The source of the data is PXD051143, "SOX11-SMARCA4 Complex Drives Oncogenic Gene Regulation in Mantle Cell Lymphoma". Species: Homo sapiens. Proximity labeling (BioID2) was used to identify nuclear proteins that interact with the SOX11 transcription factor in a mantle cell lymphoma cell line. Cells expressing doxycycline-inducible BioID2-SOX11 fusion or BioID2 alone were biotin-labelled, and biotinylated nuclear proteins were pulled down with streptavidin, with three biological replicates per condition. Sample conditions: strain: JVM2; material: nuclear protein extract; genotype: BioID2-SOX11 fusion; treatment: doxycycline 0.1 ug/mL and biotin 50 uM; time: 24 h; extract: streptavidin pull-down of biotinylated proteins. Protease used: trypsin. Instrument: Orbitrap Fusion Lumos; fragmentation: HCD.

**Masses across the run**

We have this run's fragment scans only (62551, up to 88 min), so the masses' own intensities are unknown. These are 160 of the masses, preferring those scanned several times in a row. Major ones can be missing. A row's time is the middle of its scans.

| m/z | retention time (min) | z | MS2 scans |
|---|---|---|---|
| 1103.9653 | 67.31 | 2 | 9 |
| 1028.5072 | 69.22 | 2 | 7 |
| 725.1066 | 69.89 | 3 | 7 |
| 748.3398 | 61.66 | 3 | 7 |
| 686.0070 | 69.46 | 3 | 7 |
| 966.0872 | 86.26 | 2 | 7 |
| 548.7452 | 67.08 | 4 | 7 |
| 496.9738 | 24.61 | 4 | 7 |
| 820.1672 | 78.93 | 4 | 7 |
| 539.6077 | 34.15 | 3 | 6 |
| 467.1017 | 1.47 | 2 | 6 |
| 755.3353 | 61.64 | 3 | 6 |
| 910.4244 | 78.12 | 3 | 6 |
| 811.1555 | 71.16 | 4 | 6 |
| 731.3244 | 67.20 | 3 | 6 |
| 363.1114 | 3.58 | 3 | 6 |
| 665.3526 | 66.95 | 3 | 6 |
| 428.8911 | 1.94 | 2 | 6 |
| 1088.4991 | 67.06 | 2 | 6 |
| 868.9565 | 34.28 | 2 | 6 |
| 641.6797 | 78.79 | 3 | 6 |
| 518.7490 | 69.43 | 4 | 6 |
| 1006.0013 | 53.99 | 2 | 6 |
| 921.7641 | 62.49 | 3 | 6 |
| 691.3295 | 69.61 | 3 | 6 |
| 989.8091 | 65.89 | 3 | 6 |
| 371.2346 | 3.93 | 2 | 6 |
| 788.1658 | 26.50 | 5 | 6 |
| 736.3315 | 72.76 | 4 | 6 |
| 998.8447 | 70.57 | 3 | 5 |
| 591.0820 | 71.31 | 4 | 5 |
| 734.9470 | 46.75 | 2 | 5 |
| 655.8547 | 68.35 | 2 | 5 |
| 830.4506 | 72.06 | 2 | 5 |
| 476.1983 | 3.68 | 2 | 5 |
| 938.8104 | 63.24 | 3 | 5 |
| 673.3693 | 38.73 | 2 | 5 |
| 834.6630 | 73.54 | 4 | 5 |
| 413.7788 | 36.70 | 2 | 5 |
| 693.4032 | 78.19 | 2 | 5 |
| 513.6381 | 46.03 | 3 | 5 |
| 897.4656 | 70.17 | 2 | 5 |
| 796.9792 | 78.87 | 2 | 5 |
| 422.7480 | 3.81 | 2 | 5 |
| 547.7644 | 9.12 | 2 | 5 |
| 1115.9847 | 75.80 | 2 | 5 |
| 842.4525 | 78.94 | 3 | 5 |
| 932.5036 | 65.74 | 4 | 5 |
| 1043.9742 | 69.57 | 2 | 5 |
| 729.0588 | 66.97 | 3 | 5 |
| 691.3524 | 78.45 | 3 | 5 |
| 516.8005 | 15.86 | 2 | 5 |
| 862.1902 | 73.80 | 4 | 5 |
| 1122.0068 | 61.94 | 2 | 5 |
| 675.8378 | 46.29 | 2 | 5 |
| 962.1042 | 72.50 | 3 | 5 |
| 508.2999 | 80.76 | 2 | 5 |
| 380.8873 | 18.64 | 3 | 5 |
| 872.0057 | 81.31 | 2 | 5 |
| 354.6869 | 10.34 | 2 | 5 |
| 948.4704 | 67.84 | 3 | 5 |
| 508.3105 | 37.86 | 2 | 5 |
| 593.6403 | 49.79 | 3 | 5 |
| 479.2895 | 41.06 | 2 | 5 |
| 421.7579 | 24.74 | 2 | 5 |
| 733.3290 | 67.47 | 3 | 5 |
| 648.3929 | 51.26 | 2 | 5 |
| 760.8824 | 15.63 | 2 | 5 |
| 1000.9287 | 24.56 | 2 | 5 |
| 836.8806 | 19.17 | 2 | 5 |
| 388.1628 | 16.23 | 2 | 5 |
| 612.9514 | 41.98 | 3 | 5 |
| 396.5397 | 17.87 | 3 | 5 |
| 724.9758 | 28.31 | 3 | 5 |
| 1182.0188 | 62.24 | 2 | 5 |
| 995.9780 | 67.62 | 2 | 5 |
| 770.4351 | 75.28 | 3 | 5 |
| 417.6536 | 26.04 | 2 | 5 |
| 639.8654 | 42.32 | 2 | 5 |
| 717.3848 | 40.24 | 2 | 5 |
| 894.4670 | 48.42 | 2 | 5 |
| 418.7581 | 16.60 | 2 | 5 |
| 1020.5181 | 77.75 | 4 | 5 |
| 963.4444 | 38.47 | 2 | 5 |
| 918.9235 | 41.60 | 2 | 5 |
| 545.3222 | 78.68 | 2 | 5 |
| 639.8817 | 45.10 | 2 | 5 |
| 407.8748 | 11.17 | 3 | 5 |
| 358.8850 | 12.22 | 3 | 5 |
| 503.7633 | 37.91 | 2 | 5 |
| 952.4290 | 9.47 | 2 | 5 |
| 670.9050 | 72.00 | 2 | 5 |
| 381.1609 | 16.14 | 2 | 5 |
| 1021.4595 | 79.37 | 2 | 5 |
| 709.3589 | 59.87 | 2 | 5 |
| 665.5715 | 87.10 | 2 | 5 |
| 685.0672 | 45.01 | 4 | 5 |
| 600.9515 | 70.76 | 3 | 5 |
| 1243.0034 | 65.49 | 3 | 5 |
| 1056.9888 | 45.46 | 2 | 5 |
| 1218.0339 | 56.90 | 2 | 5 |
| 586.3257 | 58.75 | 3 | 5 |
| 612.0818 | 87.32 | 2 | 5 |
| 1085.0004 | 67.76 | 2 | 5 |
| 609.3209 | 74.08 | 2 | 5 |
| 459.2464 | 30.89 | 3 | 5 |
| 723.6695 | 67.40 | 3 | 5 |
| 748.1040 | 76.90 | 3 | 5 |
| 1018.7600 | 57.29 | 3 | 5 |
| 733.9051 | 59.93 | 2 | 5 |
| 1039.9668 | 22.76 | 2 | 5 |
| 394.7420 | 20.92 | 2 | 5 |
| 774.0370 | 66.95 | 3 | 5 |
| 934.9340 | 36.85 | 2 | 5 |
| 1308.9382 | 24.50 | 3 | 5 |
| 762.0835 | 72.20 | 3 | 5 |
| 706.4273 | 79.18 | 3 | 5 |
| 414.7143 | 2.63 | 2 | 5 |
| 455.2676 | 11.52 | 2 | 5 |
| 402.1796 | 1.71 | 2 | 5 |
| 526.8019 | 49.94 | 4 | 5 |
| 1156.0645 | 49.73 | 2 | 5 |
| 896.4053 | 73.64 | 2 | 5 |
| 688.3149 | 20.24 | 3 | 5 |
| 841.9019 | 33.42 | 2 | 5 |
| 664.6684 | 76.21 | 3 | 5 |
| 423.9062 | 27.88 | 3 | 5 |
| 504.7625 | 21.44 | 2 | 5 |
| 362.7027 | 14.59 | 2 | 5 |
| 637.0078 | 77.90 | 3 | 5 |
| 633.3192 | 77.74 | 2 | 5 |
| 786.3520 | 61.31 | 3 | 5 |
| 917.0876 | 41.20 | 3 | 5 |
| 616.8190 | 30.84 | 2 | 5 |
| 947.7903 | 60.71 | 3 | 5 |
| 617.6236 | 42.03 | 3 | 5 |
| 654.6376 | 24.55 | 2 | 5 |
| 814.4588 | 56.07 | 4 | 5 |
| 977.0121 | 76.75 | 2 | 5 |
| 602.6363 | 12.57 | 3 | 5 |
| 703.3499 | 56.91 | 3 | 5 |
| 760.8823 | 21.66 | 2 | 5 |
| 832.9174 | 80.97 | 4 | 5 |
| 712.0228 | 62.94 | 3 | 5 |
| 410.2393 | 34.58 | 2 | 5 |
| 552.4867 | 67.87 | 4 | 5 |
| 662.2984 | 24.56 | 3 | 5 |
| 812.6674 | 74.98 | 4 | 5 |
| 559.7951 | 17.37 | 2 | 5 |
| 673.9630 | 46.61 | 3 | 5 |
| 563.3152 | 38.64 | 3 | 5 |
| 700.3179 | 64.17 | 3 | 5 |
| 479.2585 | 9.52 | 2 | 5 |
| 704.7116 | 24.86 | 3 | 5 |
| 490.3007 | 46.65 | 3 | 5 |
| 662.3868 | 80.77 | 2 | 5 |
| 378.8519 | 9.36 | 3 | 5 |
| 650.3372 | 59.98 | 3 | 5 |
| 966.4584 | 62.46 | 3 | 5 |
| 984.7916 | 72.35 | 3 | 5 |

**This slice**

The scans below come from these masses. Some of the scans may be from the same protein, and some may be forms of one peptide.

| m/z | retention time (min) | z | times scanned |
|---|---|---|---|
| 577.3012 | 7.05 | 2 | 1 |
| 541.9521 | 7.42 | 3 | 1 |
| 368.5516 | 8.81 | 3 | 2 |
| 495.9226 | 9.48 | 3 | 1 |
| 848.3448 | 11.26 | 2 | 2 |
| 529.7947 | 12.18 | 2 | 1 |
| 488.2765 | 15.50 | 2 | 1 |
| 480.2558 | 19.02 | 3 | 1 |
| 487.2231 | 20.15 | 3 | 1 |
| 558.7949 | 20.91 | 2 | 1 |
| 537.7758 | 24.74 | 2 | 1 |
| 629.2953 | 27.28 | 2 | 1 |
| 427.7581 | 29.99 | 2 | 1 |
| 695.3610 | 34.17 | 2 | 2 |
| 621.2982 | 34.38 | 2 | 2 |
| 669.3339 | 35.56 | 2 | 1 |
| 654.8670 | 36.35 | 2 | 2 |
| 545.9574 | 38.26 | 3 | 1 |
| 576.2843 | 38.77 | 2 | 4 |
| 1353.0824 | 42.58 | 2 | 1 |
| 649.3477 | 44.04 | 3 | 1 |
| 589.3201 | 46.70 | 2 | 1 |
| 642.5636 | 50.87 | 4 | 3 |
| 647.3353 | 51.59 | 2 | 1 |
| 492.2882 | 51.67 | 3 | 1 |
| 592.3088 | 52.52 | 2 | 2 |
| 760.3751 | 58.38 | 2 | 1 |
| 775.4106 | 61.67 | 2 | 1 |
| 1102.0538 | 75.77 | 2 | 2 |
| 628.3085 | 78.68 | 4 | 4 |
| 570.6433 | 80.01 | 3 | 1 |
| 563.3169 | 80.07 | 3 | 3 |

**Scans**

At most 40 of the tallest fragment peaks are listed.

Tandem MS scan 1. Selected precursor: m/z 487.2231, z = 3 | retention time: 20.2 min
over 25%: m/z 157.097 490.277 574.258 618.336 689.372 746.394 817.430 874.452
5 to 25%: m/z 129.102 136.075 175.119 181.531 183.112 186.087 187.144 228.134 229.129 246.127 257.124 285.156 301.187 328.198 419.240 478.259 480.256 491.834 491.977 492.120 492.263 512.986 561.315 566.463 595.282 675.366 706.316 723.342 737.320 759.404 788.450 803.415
Fragment annotation: 574.258: b5, 136.075: imm(Y), 723.342: y6, 595.282: y5, 480.256: y4, 737.320: b6, 706.316: y6-17, 175.119: y1
Top candidate: RSENSYQDAFSR, probability 90%
Source protein: Histone-lysine N-methyltransferase SETD1A (SETD1A, O15047)
Likely interfering peptide: VGAGAGAAPFR (2+), giving 157.097: b2, 228.134: b3, 285.156: b4, 419.240: y3, 490.277: y4, 561.315: y5, 618.336: y6, 689.372: y7, 746.394: y8, 817.430: y9, 874.452: y10

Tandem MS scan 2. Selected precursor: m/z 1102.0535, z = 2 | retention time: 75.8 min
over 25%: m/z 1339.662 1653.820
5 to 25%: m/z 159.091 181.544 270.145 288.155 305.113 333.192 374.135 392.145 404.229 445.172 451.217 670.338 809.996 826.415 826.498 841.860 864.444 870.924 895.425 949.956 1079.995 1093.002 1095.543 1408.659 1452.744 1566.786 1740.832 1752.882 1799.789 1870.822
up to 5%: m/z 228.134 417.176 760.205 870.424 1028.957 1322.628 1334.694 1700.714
Fragment annotation: 1339.662: y11, 1653.820: y14, 1566.786: y13, 1452.744: y12, 1095.543: y9, 895.425: y7, 1752.882: y15, 864.444: b8, 270.145: b3-18, 451.217: b4, 670.338: y11^2, 288.155: b3, 1322.628: y11-17, 228.134: internal NL
Top candidate: STVYVSNLPFSLTNNDLYR, probability 90%
Source protein: Zinc finger CCHC-type and RNA-binding motif-containing protein 1 (ZCRB1, Q8TBF4)

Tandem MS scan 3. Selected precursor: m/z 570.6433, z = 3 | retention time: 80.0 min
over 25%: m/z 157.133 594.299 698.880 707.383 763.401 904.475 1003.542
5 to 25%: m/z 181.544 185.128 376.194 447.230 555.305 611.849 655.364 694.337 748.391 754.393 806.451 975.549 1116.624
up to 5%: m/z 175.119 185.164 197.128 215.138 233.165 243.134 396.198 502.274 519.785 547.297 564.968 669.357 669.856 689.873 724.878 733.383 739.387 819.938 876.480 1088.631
Fragment annotation: none
Top candidate: unknown

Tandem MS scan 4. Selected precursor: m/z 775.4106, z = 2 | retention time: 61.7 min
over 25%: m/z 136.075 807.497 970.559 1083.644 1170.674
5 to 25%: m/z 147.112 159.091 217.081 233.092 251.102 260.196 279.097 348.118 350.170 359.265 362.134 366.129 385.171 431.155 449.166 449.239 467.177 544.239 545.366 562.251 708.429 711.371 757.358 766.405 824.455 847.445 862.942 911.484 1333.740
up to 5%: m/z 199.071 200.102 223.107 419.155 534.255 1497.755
Fragment annotation: 970.559: y7, 136.075: imm(Y), 1170.674: y9, 1083.644: y8, 807.497: y6, 708.429: y5, 449.166: b4-18, 362.134: b3-18, 1333.740: y10, 147.112: y1, 217.081: b2, 251.102: internal SY, 562.251: b5-18, 545.366: y4, 350.170: internal YK[+58.0055], 233.092: internal SY-18, 467.177: b4, 359.265: y3, 260.196: y2, 449.239: internal VYK[+58.0055], 766.405: parent-18^2, 199.071: b2-18, 223.107: internal SY-28
Top candidate: ESYSIYVYK[+58.0055]VLK, probability 75%; or anything else, probability 25%
Source protein: Histone H2B type 1-B (H2BC3, P33778) (or a close relative), if the peptide is right

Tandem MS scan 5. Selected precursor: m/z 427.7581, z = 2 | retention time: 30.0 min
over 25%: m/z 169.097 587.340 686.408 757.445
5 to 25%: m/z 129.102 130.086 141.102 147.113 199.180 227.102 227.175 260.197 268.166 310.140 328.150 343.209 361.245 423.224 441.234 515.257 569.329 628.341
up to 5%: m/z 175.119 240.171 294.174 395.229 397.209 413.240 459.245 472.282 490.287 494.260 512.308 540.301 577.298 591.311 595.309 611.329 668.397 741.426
Fragment annotation: 628.341: y6, 199.180: a2, 515.257: y5, 343.209: y3, 227.175: b2, 741.426: y7, 175.119: y1, 512.308: b5
Top candidate: LLLGDAPR, probability 90%
Source protein: Zinc finger and BTB domain-containing protein 9 (ZBTB9, Q96C00)

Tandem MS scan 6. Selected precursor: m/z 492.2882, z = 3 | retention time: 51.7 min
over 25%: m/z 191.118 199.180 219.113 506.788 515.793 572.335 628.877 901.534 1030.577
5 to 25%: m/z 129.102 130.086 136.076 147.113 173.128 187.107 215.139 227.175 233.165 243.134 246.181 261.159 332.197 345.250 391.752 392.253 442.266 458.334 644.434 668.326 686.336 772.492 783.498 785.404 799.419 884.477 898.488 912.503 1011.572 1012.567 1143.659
Fragment annotation: 191.118: a2, 1030.577: y8, 199.180: internal LI-28, 572.335: y9^2, 219.113: b2, 901.534: y7, 628.877: y10^2, 506.788: y8-18^2, 515.793: y8^2, 227.175: internal LI, 772.492: y6, 147.113: y1, 233.165: internal FL-28, 644.434: y5, 246.181: y2, 1143.659: y9, 243.134: internal IE, 215.139: internal IE-28, 345.250: y3, 1012.567: y8-18, 261.159: internal FL, 458.334: y4, 129.102: y1-18, 130.086: y1-17, 442.266: y7-18^2, 332.197: b3, 173.128: y3^2
Top candidate: AFLIEEQK[+58.0055]IVVK, probability 75%; or anything else, probability 25%
Source protein: Large ribosomal subunit protein eL34 (RPL34, P49207), if the peptide is right

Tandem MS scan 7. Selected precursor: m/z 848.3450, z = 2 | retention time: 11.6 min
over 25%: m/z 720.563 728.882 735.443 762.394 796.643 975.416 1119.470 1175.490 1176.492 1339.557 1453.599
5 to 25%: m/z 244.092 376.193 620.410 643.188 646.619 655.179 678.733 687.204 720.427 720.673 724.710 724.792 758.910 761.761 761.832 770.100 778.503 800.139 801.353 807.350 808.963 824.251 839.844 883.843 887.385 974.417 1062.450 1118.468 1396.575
Fragment annotation: none
Top candidate: unknown

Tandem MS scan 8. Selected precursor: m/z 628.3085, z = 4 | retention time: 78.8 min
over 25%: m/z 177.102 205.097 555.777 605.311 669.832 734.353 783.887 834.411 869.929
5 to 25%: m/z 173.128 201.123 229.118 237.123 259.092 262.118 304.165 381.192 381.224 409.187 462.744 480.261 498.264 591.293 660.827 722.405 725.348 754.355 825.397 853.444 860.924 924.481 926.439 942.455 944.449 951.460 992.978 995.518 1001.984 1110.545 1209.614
Fragment annotation: 734.353: y13^2, 177.102: a2, 555.777: y10^2, 669.832: y12^2, 834.411: y15^2, 605.311: y11^2, 869.929: y16^2, 783.887: y14^2, 205.097: b2, 725.348: y13-18^2, 1001.984: y18^2, 498.264: y9^2, 1110.545: y10, 951.460: y17^2, 853.444: y7, 924.481: y8, 926.439: b9-18, 995.518: y9, 173.128: internal VT-28, 262.118: b3, 860.924: y16-18^2, 201.123: internal VT, 825.397: b8-18, 992.978: y18-18^2, 722.405: y6, 381.192: a4, 660.827: y12-18^2, 942.455: y17-18^2, 462.744: y8^2, 381.224: y3, 944.449: b9, 259.092: internal EE, 1209.614: y11, 754.355: b7-18, 409.187: b4, 591.293: b6-18, 229.118: internal VE, 304.165: internal GFV
Top candidate: GFGFVTYATVEEVDAAMNARPHK, probability 99%
Source protein: Heterogeneous nuclear ribonucleoprotein A1 (HNRNPA1, P09651) (or a close relative)

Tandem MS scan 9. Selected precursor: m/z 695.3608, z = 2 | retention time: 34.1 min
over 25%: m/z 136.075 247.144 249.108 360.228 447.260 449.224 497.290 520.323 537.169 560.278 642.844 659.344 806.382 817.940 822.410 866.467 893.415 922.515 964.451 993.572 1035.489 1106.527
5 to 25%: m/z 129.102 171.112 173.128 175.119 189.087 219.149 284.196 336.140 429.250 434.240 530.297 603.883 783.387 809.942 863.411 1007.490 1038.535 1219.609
Fragment annotation: 1035.489: y9, 1106.527: y10, 893.415: y7, 964.451: y8, 806.382: y6, 136.075: imm(Y), 171.112: b2, 1219.609: y11, 284.196: b3, 129.102: y1-18
Top candidate: AVLAAASPYFHDK, probability 99%
Source protein: Zinc finger and BTB domain-containing protein 9 (ZBTB9, Q96C00)

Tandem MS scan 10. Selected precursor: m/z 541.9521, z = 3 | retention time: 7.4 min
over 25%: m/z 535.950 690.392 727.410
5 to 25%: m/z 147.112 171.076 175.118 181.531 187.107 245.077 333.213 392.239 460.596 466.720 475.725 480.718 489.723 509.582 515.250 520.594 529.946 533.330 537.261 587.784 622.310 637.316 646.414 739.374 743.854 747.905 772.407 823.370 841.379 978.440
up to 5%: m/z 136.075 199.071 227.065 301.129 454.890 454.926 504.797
Fragment annotation: 535.950: parent-18^3, 690.392: y12^2, 533.330: y4, 747.905: y13^2, 460.596: y12^3, 646.414: y5, 739.374: b13^2, 841.379: b8, 480.718: b9-18^2, 147.112: y1, 823.370: b8-18, 489.723: b9^2, 587.784: b11-18^2, 392.239: y6^2, 537.261: b10-18^2, 333.213: y2, 245.077: b2, 978.440: b9, 637.316: b12-18^2, 504.797: y9^2, 227.065: b2-18
Top candidate: EDSQRPGAHLTVK[+58.0055]K, probability 70%; or anything else, probability 30%
Source protein: Heterogeneous nuclear ribonucleoprotein A1 (HNRNPA1, P09651) (or a close relative), if the peptide is right

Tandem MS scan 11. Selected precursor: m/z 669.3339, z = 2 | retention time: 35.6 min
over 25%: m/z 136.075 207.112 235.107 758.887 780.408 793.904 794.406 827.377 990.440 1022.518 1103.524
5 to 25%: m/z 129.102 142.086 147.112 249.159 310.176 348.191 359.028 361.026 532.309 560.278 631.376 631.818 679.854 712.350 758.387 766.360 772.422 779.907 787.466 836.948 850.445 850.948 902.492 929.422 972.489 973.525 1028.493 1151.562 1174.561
Fragment annotation: 1022.518: y8, 136.075: imm(Y), 1151.562: y9, 310.176: y2, 147.112: y1, 129.102: y1-18, 1028.493: b8, 766.360: b6, 929.422: b7, 772.422: y6
Top candidate: K[+58.0055]ESYSIYVYK, probability 75%; or anything else, probability 25%
Source protein: Histone H2B type 1-B (H2BC3, P33778) (or a close relative), if the peptide is right

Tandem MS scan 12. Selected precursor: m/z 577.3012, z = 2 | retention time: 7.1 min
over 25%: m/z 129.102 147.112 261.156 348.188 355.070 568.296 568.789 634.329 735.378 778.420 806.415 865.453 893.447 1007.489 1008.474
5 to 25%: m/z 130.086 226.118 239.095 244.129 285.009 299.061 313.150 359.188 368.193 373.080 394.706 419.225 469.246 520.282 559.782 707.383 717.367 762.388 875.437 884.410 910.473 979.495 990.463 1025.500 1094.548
Fragment annotation: 893.447: b8, 806.415: b7, 1007.489: b9, 568.789: parent-17^2, 129.102: y1-18, 568.296: parent-18^2, 735.378: b6, 261.156: y2, 778.420: a7, 348.188: y3, 634.329: b5, 147.112: y1, 865.453: a8, 875.437: b8-18, 244.129: y2-17, 979.495: a9, 990.463: b9-17, 717.367: b6-18, 368.193: b6^2, 707.383: a6, 394.706: b7-18^2, 359.188: b6-18^2, 520.282: b4, 130.086: y1-17, 419.225: y4, 884.410: y8
Top candidate: RLSYNTASNK, probability 99%
Source protein: Large ribosomal subunit protein eL34 (RPL34, P49207)

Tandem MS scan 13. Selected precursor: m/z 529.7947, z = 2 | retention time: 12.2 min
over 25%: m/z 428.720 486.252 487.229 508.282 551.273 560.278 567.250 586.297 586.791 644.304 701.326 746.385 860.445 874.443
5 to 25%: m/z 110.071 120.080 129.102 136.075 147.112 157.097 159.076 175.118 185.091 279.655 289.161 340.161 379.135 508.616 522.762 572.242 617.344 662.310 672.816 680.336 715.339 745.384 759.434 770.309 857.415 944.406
Fragment annotation: 129.102: y1-18, 759.434: y6, 147.112: y1, 159.076: a2
Top candidate: GEINK[+58.0055]VVNK, probability 20%; or EGRVSQRAR, probability 5%; or anything else, probability 75%
Source protein: RuvB-like 1 (RUVBL1, Q9Y265), if the peptide is right

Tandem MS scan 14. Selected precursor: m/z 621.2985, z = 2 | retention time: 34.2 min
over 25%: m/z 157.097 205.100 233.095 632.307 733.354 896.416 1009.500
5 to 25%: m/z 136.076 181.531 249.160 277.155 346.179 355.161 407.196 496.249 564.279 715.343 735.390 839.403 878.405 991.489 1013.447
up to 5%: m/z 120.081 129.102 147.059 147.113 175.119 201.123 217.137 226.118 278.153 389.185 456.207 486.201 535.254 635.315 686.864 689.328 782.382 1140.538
Fragment annotation: 1009.500: y8, 896.416: y7, 632.307: y5, 205.100: a2, 233.095: b2, 733.354: y6, 346.179: b3, 355.161: internal PQE, 878.405: y7-18, 136.076: imm(Y), 249.160: internal LY-28, 991.489: y8-18, 715.343: y6-18, 277.155: internal LY, 407.196: y3, 496.249: y8-18^2, 226.118: internal PQ, 129.102: y1-18, 456.207: internal TPQE, 486.201: internal PQEM, 278.153: y2, 147.113: y1, 389.185: y3-18, 535.254: y4, 689.328: b6-18, 1140.538: y9
Top candidate: TMLYTPQEMK, probability 99%
Source protein: RuvB-like 1 (RUVBL1, Q9Y265)

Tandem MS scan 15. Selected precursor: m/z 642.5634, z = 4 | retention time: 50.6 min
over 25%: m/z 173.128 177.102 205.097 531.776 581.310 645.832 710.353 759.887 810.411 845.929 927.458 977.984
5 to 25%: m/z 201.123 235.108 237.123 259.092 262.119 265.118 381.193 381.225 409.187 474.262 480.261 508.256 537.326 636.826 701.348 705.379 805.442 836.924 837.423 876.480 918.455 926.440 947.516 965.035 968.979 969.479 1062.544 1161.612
Fragment annotation: 177.102: a2, 205.097: b2, 381.193: a4, 262.119: b3, 926.440: b9-18, 537.326: y4, 705.379: y6-17, 480.261: a5, 381.225: y3, 508.256: b5, 409.187: b4
Top candidate: GFGFVTYATVEEVDAAM[+57.0215]NARPHK, probability 20%; or GFGFVTYATVEEVD[+57.0215]AAMNARPHK, probability 5%; or GFGFVTYATVEE[+57.0215]VDAAMNARPHK, probability 5%; or GFGFVTYATVE[+57.0215]EVDAAMNARPHK, probability 5%; or anything else, probability 65%
Source protein: Heterogeneous nuclear ribonucleoprotein A1 (HNRNPA1, P09651) (or a close relative), if the peptide is right

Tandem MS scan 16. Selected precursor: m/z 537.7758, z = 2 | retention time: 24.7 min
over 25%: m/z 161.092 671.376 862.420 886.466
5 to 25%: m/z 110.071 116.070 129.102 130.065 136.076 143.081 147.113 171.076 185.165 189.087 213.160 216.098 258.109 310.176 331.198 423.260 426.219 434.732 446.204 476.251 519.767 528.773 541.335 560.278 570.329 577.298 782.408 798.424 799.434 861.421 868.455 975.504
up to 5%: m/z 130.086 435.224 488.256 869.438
Fragment annotation: 886.466: y7, 671.376: y5, 161.092: a2, 189.087: b2, 310.176: y2, 799.434: y6, 434.732: y7-18^2, 570.329: y4, 147.113: y1, 171.076: b2-18, 423.260: y3, 528.773: parent-18^2, 782.408: y6-17, 216.098: internal SQ, 129.102: y1-18, 868.455: y7-18, 136.076: imm(Y), 258.109: b3-18, 130.086: y1-17, 435.224: y7-17^2, 869.438: y7-17
Top candidate: STSQTFIYK, probability 99%
Source protein: Lysine-specific histone demethylase 1A (KDM1A, O60341)

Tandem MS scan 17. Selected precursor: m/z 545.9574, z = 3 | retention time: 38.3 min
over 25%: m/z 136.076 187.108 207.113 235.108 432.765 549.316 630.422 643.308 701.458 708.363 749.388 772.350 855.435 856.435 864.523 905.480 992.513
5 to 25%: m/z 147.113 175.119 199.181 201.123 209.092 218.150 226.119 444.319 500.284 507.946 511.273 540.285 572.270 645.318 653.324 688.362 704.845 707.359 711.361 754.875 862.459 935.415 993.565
Fragment annotation: 701.458: y6, 207.113: internal YA-28, 772.350: b7, 864.523: y7, 136.076: imm(Y), 643.308: b6, 630.422: y5, 432.765: y7^2, 235.108: internal YA, 226.119: b2-17, 572.270: b5, 653.324: b11^2, 540.285: parent-17^3, 147.113: y1, 935.415: b8, 218.150: y2, 993.565: y8, 444.319: y4, 507.946: y13^3, 201.123: y2-17, 688.362: y12-18^2
Top candidate: NKEEAAEYAK[+58.0055]LLAK, probability 75%; or anything else, probability 25%
Source protein: Small ribosomal subunit protein eS6 (RPS6, P62753), if the peptide is right

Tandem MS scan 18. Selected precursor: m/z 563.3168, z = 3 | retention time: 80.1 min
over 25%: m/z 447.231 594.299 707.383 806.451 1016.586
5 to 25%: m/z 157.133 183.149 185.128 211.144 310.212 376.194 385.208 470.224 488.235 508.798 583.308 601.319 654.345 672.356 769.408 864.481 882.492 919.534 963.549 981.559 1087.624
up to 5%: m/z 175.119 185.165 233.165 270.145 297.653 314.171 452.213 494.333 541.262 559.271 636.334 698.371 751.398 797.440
Fragment annotation: 594.299: y5, 707.383: y6, 447.231: y4, 1016.586: y9, 806.451: y7, 157.133: a2, 672.356: b7, 376.194: y3, 185.128: b2, 882.492: b9, 654.345: b7-18, 981.559: b10, 1087.624: y10, 583.308: b6-18, 508.798: y9^2, 470.224: b5-18, 310.212: internal PIV, 919.534: y8, 769.408: b8, 864.481: b9-18, 183.149: internal PI-28, 601.319: b6, 211.144: internal PI, 963.549: b10-18, 488.235: b5, 314.171: b3, 751.398: b8-18, 175.119: y1, 297.653: y5^2
Top candidate: ALESSIAPIVIFASNR, probability 99%
Source protein: RuvB-like 1 (RUVBL1, Q9Y265)

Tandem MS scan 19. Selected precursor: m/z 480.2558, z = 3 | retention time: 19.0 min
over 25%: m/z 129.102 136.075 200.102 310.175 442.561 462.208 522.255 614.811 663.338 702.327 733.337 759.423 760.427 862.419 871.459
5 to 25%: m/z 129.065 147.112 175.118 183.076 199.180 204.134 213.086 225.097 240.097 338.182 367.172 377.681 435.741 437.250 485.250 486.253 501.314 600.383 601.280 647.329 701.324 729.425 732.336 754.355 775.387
Fragment annotation: 614.811: y11^2, 442.561: y12^3, 129.102: y1-18, 663.338: y12^2, 147.112: y1, 204.134: y2
Top candidate: LPPREEAELAEGK, probability 90%
Source protein: Histone-lysine N-methyltransferase SETD1A (SETD1A, O15047)

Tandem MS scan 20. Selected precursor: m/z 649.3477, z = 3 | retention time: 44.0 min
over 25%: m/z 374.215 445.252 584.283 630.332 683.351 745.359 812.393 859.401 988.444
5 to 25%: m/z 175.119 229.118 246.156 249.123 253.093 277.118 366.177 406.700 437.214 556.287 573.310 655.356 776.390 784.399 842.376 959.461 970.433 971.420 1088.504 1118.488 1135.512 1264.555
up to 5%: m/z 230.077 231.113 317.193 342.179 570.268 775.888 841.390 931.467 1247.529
Fragment annotation: 175.119: y1, 784.399: b15-18^2, 775.888: y13^2
Top candidate: VKPAPDETSFSEALLK[+58.0055]R, probability 20%; or VK[+58.0055]PAPDETSFSEALLKR, probability 5%; or anything else, probability 75%
Source protein: Interleukin enhancer-binding factor 2 (ILF2, Q12905), if the peptide is right

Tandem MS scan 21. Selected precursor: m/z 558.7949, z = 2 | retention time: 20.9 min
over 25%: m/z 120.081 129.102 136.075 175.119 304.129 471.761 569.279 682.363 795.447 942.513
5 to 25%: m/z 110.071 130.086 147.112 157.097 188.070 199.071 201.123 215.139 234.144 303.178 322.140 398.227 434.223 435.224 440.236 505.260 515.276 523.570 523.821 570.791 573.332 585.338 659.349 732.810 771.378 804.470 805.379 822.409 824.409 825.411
Fragment annotation: 682.363: y5, 795.447: y6, 569.279: y4, 120.081: imm(F), 304.129: b3-18, 175.119: y1, 942.513: y7, 471.761: y7^2, 322.140: b3, 110.071: imm(H), 440.236: y3, 435.224: b4, 398.227: y6^2, 303.178: y2, 515.276: y8^2
Top candidate: SSFLIEHQR, probability 99%
Source protein: Zinc finger protein 189 (ZNF189, O75820)

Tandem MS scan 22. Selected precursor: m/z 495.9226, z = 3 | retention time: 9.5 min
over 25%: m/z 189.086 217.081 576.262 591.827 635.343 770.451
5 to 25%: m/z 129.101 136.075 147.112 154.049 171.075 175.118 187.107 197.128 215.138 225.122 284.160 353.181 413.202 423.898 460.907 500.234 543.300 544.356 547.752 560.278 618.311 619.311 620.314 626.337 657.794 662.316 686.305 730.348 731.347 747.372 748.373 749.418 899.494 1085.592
Fragment annotation: 635.343: y10^2, 591.827: y9^2, 770.451: y6, 189.086: a2, 217.081: b2, 899.494: y7, 129.101: y1-18, 543.300: y8^2, 147.112: y1, 544.356: y4, 500.234: internal ESPK[+58.0055], 423.898: y10^3, 1085.592: y8, 284.160: internal PK[+58.0055], 413.202: internal PK[+58.0055]E, 626.337: y10-18^2
Top candidate: SESPK[+58.0055]EPEQLRK, probability 75%; or anything else, probability 25%
Source protein: Heterogeneous nuclear ribonucleoprotein A1 (HNRNPA1, P09651) (or a close relative), if the peptide is right

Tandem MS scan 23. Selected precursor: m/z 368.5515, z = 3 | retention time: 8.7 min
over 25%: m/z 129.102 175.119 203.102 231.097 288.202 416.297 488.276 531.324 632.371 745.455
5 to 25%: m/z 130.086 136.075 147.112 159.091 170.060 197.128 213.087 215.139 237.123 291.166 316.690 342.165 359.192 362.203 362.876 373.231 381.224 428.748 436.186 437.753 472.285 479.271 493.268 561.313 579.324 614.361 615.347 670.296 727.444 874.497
Fragment annotation: 632.371: y5, 745.455: y6, 416.297: y3, 231.097: internal TE, 531.324: y4, 288.202: y2, 203.102: internal TE-28, 175.119: y1, 488.276: y8^2, 362.876: parent-17^3, 373.231: y6^2, 215.139: internal IT, 428.748: y7-18^2, 316.690: y5^2, 342.165: b3-17, 874.497: y7, 359.192: b3, 437.753: y7^2, 614.361: y5-18, 615.347: y5-17, 479.271: y8-18^2, 727.444: y6-18, 197.128: internal IT-18, 213.087: internal TE-18
Top candidate: KTEITDKLR, probability 99%
Source protein: RuvB-like 1 (RUVBL1, Q9Y265)

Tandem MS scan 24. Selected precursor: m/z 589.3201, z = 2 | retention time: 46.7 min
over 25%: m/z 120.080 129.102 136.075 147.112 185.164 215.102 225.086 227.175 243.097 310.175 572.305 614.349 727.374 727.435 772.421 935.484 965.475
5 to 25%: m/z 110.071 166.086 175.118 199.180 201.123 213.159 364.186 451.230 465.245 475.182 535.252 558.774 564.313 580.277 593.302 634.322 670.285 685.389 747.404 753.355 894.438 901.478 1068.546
Fragment annotation: 965.475: y8, 185.164: a2, 129.102: y1-18, 147.112: y1, 747.404: y6, 901.478: y8-64, 213.159: b2, 894.438: y7, 634.322: y5, 535.252: y4
Top candidate: VLAM[+15.9949]LVQEMK, probability 99%
Source protein: Histone-lysine N-methyltransferase SETD1A (SETD1A, O15047)
Likely interfering peptide: HVEVQVFGDHHGNAVYLFER (4+), giving 175.118: y1, 451.230: y3, 465.245: b4, 564.313: y4, 593.302: b5, 727.374: y5, 1068.546: y9

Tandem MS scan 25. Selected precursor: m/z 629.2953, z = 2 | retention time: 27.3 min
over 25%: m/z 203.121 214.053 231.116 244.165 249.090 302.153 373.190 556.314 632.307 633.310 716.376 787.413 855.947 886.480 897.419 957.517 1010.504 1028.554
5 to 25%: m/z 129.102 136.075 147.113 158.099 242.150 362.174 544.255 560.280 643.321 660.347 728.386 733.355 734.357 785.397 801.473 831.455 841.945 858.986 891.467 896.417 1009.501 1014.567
Against scan 14, the neutral mass is about 15.99 Da heavier. Shared peaks include that scan's y1, y5, y6, y7 and y8. Moved by the same mass: that scan's b2 to 249.090, b3 to 362.174.
Fragment annotation: 249.090: b2, 632.307: y5, 129.102: y1-18, 362.174: b3, 896.417: y7, 733.355: y6, 147.113: y1, 1009.501: y8, 136.075: imm(Y)
Top candidate: TM[+15.9949]LYTPQEMK, probability 90%
Source protein: RuvB-like 1 (RUVBL1, Q9Y265)

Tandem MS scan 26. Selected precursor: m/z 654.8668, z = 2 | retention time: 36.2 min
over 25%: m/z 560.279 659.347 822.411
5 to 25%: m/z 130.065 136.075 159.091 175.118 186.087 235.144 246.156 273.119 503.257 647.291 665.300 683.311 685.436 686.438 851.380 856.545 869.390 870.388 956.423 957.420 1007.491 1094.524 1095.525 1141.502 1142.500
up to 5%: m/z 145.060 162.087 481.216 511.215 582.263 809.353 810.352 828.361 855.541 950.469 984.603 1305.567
Fragment annotation: none
Top candidate: no peptide assigned
Some peaks fit a peptide that may have been co-isolated: NAHSATTWSGQYVGGAEAR (3+), giving 175.118: y1, 186.087: b2, 246.156: y2, 481.216: b5, 503.257: y5, 560.279: y6, 582.263: b6, 659.347: y7, 683.311: b7, 822.411: y8, 869.390: b8, 950.469: y9, 956.423: b9, 1007.491: y10, 1094.524: y11, 1141.502: b11

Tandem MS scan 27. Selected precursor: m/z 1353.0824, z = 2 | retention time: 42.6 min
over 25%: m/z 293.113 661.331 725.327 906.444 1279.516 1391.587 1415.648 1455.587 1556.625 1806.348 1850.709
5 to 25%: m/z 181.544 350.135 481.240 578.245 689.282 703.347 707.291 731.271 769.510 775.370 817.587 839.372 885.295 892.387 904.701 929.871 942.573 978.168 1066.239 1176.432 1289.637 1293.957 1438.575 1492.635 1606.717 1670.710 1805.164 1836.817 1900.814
Fragment annotation: 1455.587: y13, 1391.587: y13-64, 725.327: y7, 661.331: y7-64, 1556.625: y14, 839.372: y8, 1492.635: y14-64, 481.240: y5, 707.291: b6, 775.370: y8-64, 350.135: internal YEG, 689.282: b6-18, 731.271: internal PC[+57.0215]ETEN, 578.245: b5
Top candidate: EVYEGEVTELTPC[+57.0215]ETENPM[+15.9949]GGYGK, probability 90%
Source protein: RuvB-like 1 (RUVBL1, Q9Y265)

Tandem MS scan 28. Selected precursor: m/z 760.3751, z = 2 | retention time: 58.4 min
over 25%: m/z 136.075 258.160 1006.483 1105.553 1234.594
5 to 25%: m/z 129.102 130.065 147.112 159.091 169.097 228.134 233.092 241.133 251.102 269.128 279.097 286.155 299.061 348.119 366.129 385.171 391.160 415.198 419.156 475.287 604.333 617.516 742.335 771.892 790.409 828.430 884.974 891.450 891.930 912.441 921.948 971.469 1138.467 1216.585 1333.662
Fragment annotation: 1234.594: y10, 258.160: a2, 1006.483: y8, 1105.553: y9, 159.091: imm(W), 286.155: b2, 891.450: y7, 1333.662: y11, 415.198: b3, 1216.585: y10-18, 604.333: y5, 790.409: y6, 147.112: y1, 475.287: y4, 129.102: y1-18
Top candidate: WVEVDTWESLQK, probability 99%
Source protein: Nicotinamide/nicotinic acid mononucleotide adenylyltransferase 1 (NMNAT1, Q9HAN9)

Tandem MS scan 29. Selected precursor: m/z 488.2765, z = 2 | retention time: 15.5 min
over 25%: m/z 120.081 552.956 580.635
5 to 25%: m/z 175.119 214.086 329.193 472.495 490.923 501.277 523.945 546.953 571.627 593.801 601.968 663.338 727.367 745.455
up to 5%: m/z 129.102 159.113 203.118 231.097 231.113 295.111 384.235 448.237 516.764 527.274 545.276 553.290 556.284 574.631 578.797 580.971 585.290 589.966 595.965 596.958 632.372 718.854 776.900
Relative to scan 23, this peptide measures about 128.09 Da lighter. Recurring here: that scan's y1, y5 and y6. Shifted by that mass: that scan's b3 to 231.097 (b2 here).
Fragment annotation: 745.455: y6, 175.119: y1, 632.372: y5, 231.097: b2
Top candidate: TEITDKLR, probability 90%
Source protein: RuvB-like 1 (RUVBL1, Q9Y265)

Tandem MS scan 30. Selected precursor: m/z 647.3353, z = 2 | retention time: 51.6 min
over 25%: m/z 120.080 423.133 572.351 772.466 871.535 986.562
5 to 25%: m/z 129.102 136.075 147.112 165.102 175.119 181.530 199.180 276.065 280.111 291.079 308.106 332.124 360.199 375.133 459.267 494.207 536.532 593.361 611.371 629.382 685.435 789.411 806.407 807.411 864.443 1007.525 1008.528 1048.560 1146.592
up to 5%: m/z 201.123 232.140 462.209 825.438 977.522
Fragment annotation: 986.562: y9, 772.466: y7, 423.133: b3, 871.535: y8, 120.080: imm(F), 572.351: y5, 685.435: y6, 308.106: b2, 459.267: y4, 360.199: y3, 1146.592: y10, 276.065: internal C[+57.0215]D, 280.111: a2, 375.133: internal C[+57.0215]DV, 175.119: y1, 232.140: y2, 201.123: internal SL
Top candidate: FC[+57.0215]DVSLLVQGR, probability 99%
Source protein: Zinc finger and BTB domain-containing protein 9 (ZBTB9, Q96C00)

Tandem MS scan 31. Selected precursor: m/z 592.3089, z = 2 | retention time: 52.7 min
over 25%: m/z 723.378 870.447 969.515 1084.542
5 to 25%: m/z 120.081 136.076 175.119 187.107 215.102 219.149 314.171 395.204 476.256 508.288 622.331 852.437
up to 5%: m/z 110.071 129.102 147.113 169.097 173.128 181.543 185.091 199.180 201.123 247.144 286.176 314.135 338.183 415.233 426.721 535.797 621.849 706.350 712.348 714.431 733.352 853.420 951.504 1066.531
Fragment annotation: 870.447: y7, 723.378: y6, 969.515: y8, 1084.542: y9, 215.102: b2, 622.331: y5, 314.171: b3, 395.204: y3, 187.107: a2, 120.081: imm(F), 175.119: y1, 219.149: internal VF-28, 852.437: y7-18, 136.076: imm(Y), 508.288: y4, 476.256: y8-18^2, 286.176: a3, 426.721: y7-18^2, 853.420: y7-17, 247.144: internal VF, 338.183: y2, 951.504: y8-18, 706.350: y6-17, 1066.531: y9-18
Top candidate: VDVFTNLGYR, probability 99%
Source protein: THO complex subunit 6 (THOC6, Q86W42)

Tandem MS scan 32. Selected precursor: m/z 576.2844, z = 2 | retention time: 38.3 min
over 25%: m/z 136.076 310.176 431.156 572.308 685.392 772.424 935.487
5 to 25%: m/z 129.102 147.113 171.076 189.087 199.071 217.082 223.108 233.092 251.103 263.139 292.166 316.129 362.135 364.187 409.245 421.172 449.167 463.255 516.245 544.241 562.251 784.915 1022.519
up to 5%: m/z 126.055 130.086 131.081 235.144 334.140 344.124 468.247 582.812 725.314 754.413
Fragment annotation: 772.424: y6, 572.308: y4, 136.076: imm(Y), 310.176: y2, 685.392: y5, 935.487: y7, 409.245: y3, 449.167: b4-18, 223.108: internal SY-28, 147.113: y1, 199.071: b2-18, 364.187: internal YSI, 1022.519: y8, 189.087: a2, 217.082: b2, 463.255: internal SIYV, 362.135: b3-18, 251.103: internal SY, 263.139: internal YV, 129.102: y1-18, 562.251: b5-18, 233.092: internal SY-18, 292.166: y2-18, 725.314: b6-18, 130.086: y1-17, 235.144: internal YV-28, 754.413: y6-18, 468.247: y7^2
Top candidate: ESYSIYVYK, probability 99%
Source protein: Histone H2B type 1-B (H2BC3, P33778) (or a close relative)

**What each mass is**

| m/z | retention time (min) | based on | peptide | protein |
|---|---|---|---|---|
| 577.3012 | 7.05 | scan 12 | RLSYNTASNK | RPL34 |
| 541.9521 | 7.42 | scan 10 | EDSQRPGAHLTVK[+58.0055]K (uncertain) | HNRNPA1 (or a close relative), if the peptide is right |
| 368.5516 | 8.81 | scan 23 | KTEITDKLR | RUVBL1 |
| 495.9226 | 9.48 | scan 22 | SESPK[+58.0055]EPEQLRK (uncertain) | HNRNPA1 (or a close relative), if the peptide is right |
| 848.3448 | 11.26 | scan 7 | unlabelled | - |
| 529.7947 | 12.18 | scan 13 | GEINK[+58.0055]VVNK (only a guess) | RUVBL1, if the peptide is right |
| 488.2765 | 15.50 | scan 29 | TEITDKLR | RUVBL1 |
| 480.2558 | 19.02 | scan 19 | LPPREEAELAEGK | SETD1A |
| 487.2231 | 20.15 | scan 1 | RSENSYQDAFSR | SETD1A |
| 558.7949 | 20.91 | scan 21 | SSFLIEHQR | ZNF189 |
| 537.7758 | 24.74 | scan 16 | STSQTFIYK | KDM1A |
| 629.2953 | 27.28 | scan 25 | TM[+15.9949]LYTPQEMK | RUVBL1 |
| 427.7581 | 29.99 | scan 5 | LLLGDAPR | ZBTB9 |
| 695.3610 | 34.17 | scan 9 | AVLAAASPYFHDK | ZBTB9 |
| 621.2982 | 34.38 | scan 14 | TMLYTPQEMK | RUVBL1 |
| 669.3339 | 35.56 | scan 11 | K[+58.0055]ESYSIYVYK (uncertain) | H2BC3 (or a close relative), if the peptide is right |
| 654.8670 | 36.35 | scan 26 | unlabelled | - |
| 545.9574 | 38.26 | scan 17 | NKEEAAEYAK[+58.0055]LLAK (uncertain) | RPS6, if the peptide is right |
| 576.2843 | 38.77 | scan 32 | ESYSIYVYK | H2BC3 (or a close relative) |
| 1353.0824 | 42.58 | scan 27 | EVYEGEVTELTPC[+57.0215]ETENPM[+15.9949]GGYGK | RUVBL1 |
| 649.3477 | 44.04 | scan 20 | VKPAPDETSFSEALLK[+58.0055]R (only a guess) | ILF2, if the peptide is right |
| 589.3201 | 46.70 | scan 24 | VLAM[+15.9949]LVQEMK | SETD1A |
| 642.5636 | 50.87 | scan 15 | GFGFVTYATVEEVDAAM[+57.0215]NARPHK (only a guess) | HNRNPA1 (or a close relative), if the peptide is right |
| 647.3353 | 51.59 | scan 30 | FC[+57.0215]DVSLLVQGR | ZBTB9 |
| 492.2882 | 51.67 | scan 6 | AFLIEEQK[+58.0055]IVVK (uncertain) | RPL34, if the peptide is right |
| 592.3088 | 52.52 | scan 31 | VDVFTNLGYR | THOC6 |
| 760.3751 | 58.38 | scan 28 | WVEVDTWESLQK | NMNAT1 |
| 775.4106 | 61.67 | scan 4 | ESYSIYVYK[+58.0055]VLK (uncertain) | H2BC3 (or a close relative), if the peptide is right |
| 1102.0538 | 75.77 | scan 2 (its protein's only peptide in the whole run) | STVYVSNLPFSLTNNDLYR | ZCRB1 (rests on one peptide) |
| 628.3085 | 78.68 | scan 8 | GFGFVTYATVEEVDAAMNARPHK | HNRNPA1 (or a close relative) |
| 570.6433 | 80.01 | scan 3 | unlabelled | - |
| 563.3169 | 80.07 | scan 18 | ALESSIAPIVIFASNR | RUVBL1 |

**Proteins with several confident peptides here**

- Scans 1, 19 and 24: 3 peptides of Histone-lysine N-methyltransferase SETD1A (SETD1A, O15047). These scans cover residues 300-311, 771-783 and 794-803 of its 1707 residues.
- Scans 5, 9 and 30: 3 peptides of Zinc finger and BTB domain-containing protein 9 (ZBTB9, Q96C00). These scans cover residues 47-57 and 64-84 of its 473 residues.
- Scans 14, 18, 23, 25, 27 and 29: 5 peptides of RuvB-like 1 (RUVBL1, Q9Y265). These scans cover residues 129-152, 268-276, 318-333 and 363-372 of its 456 residues. Scan 13 may belong here too.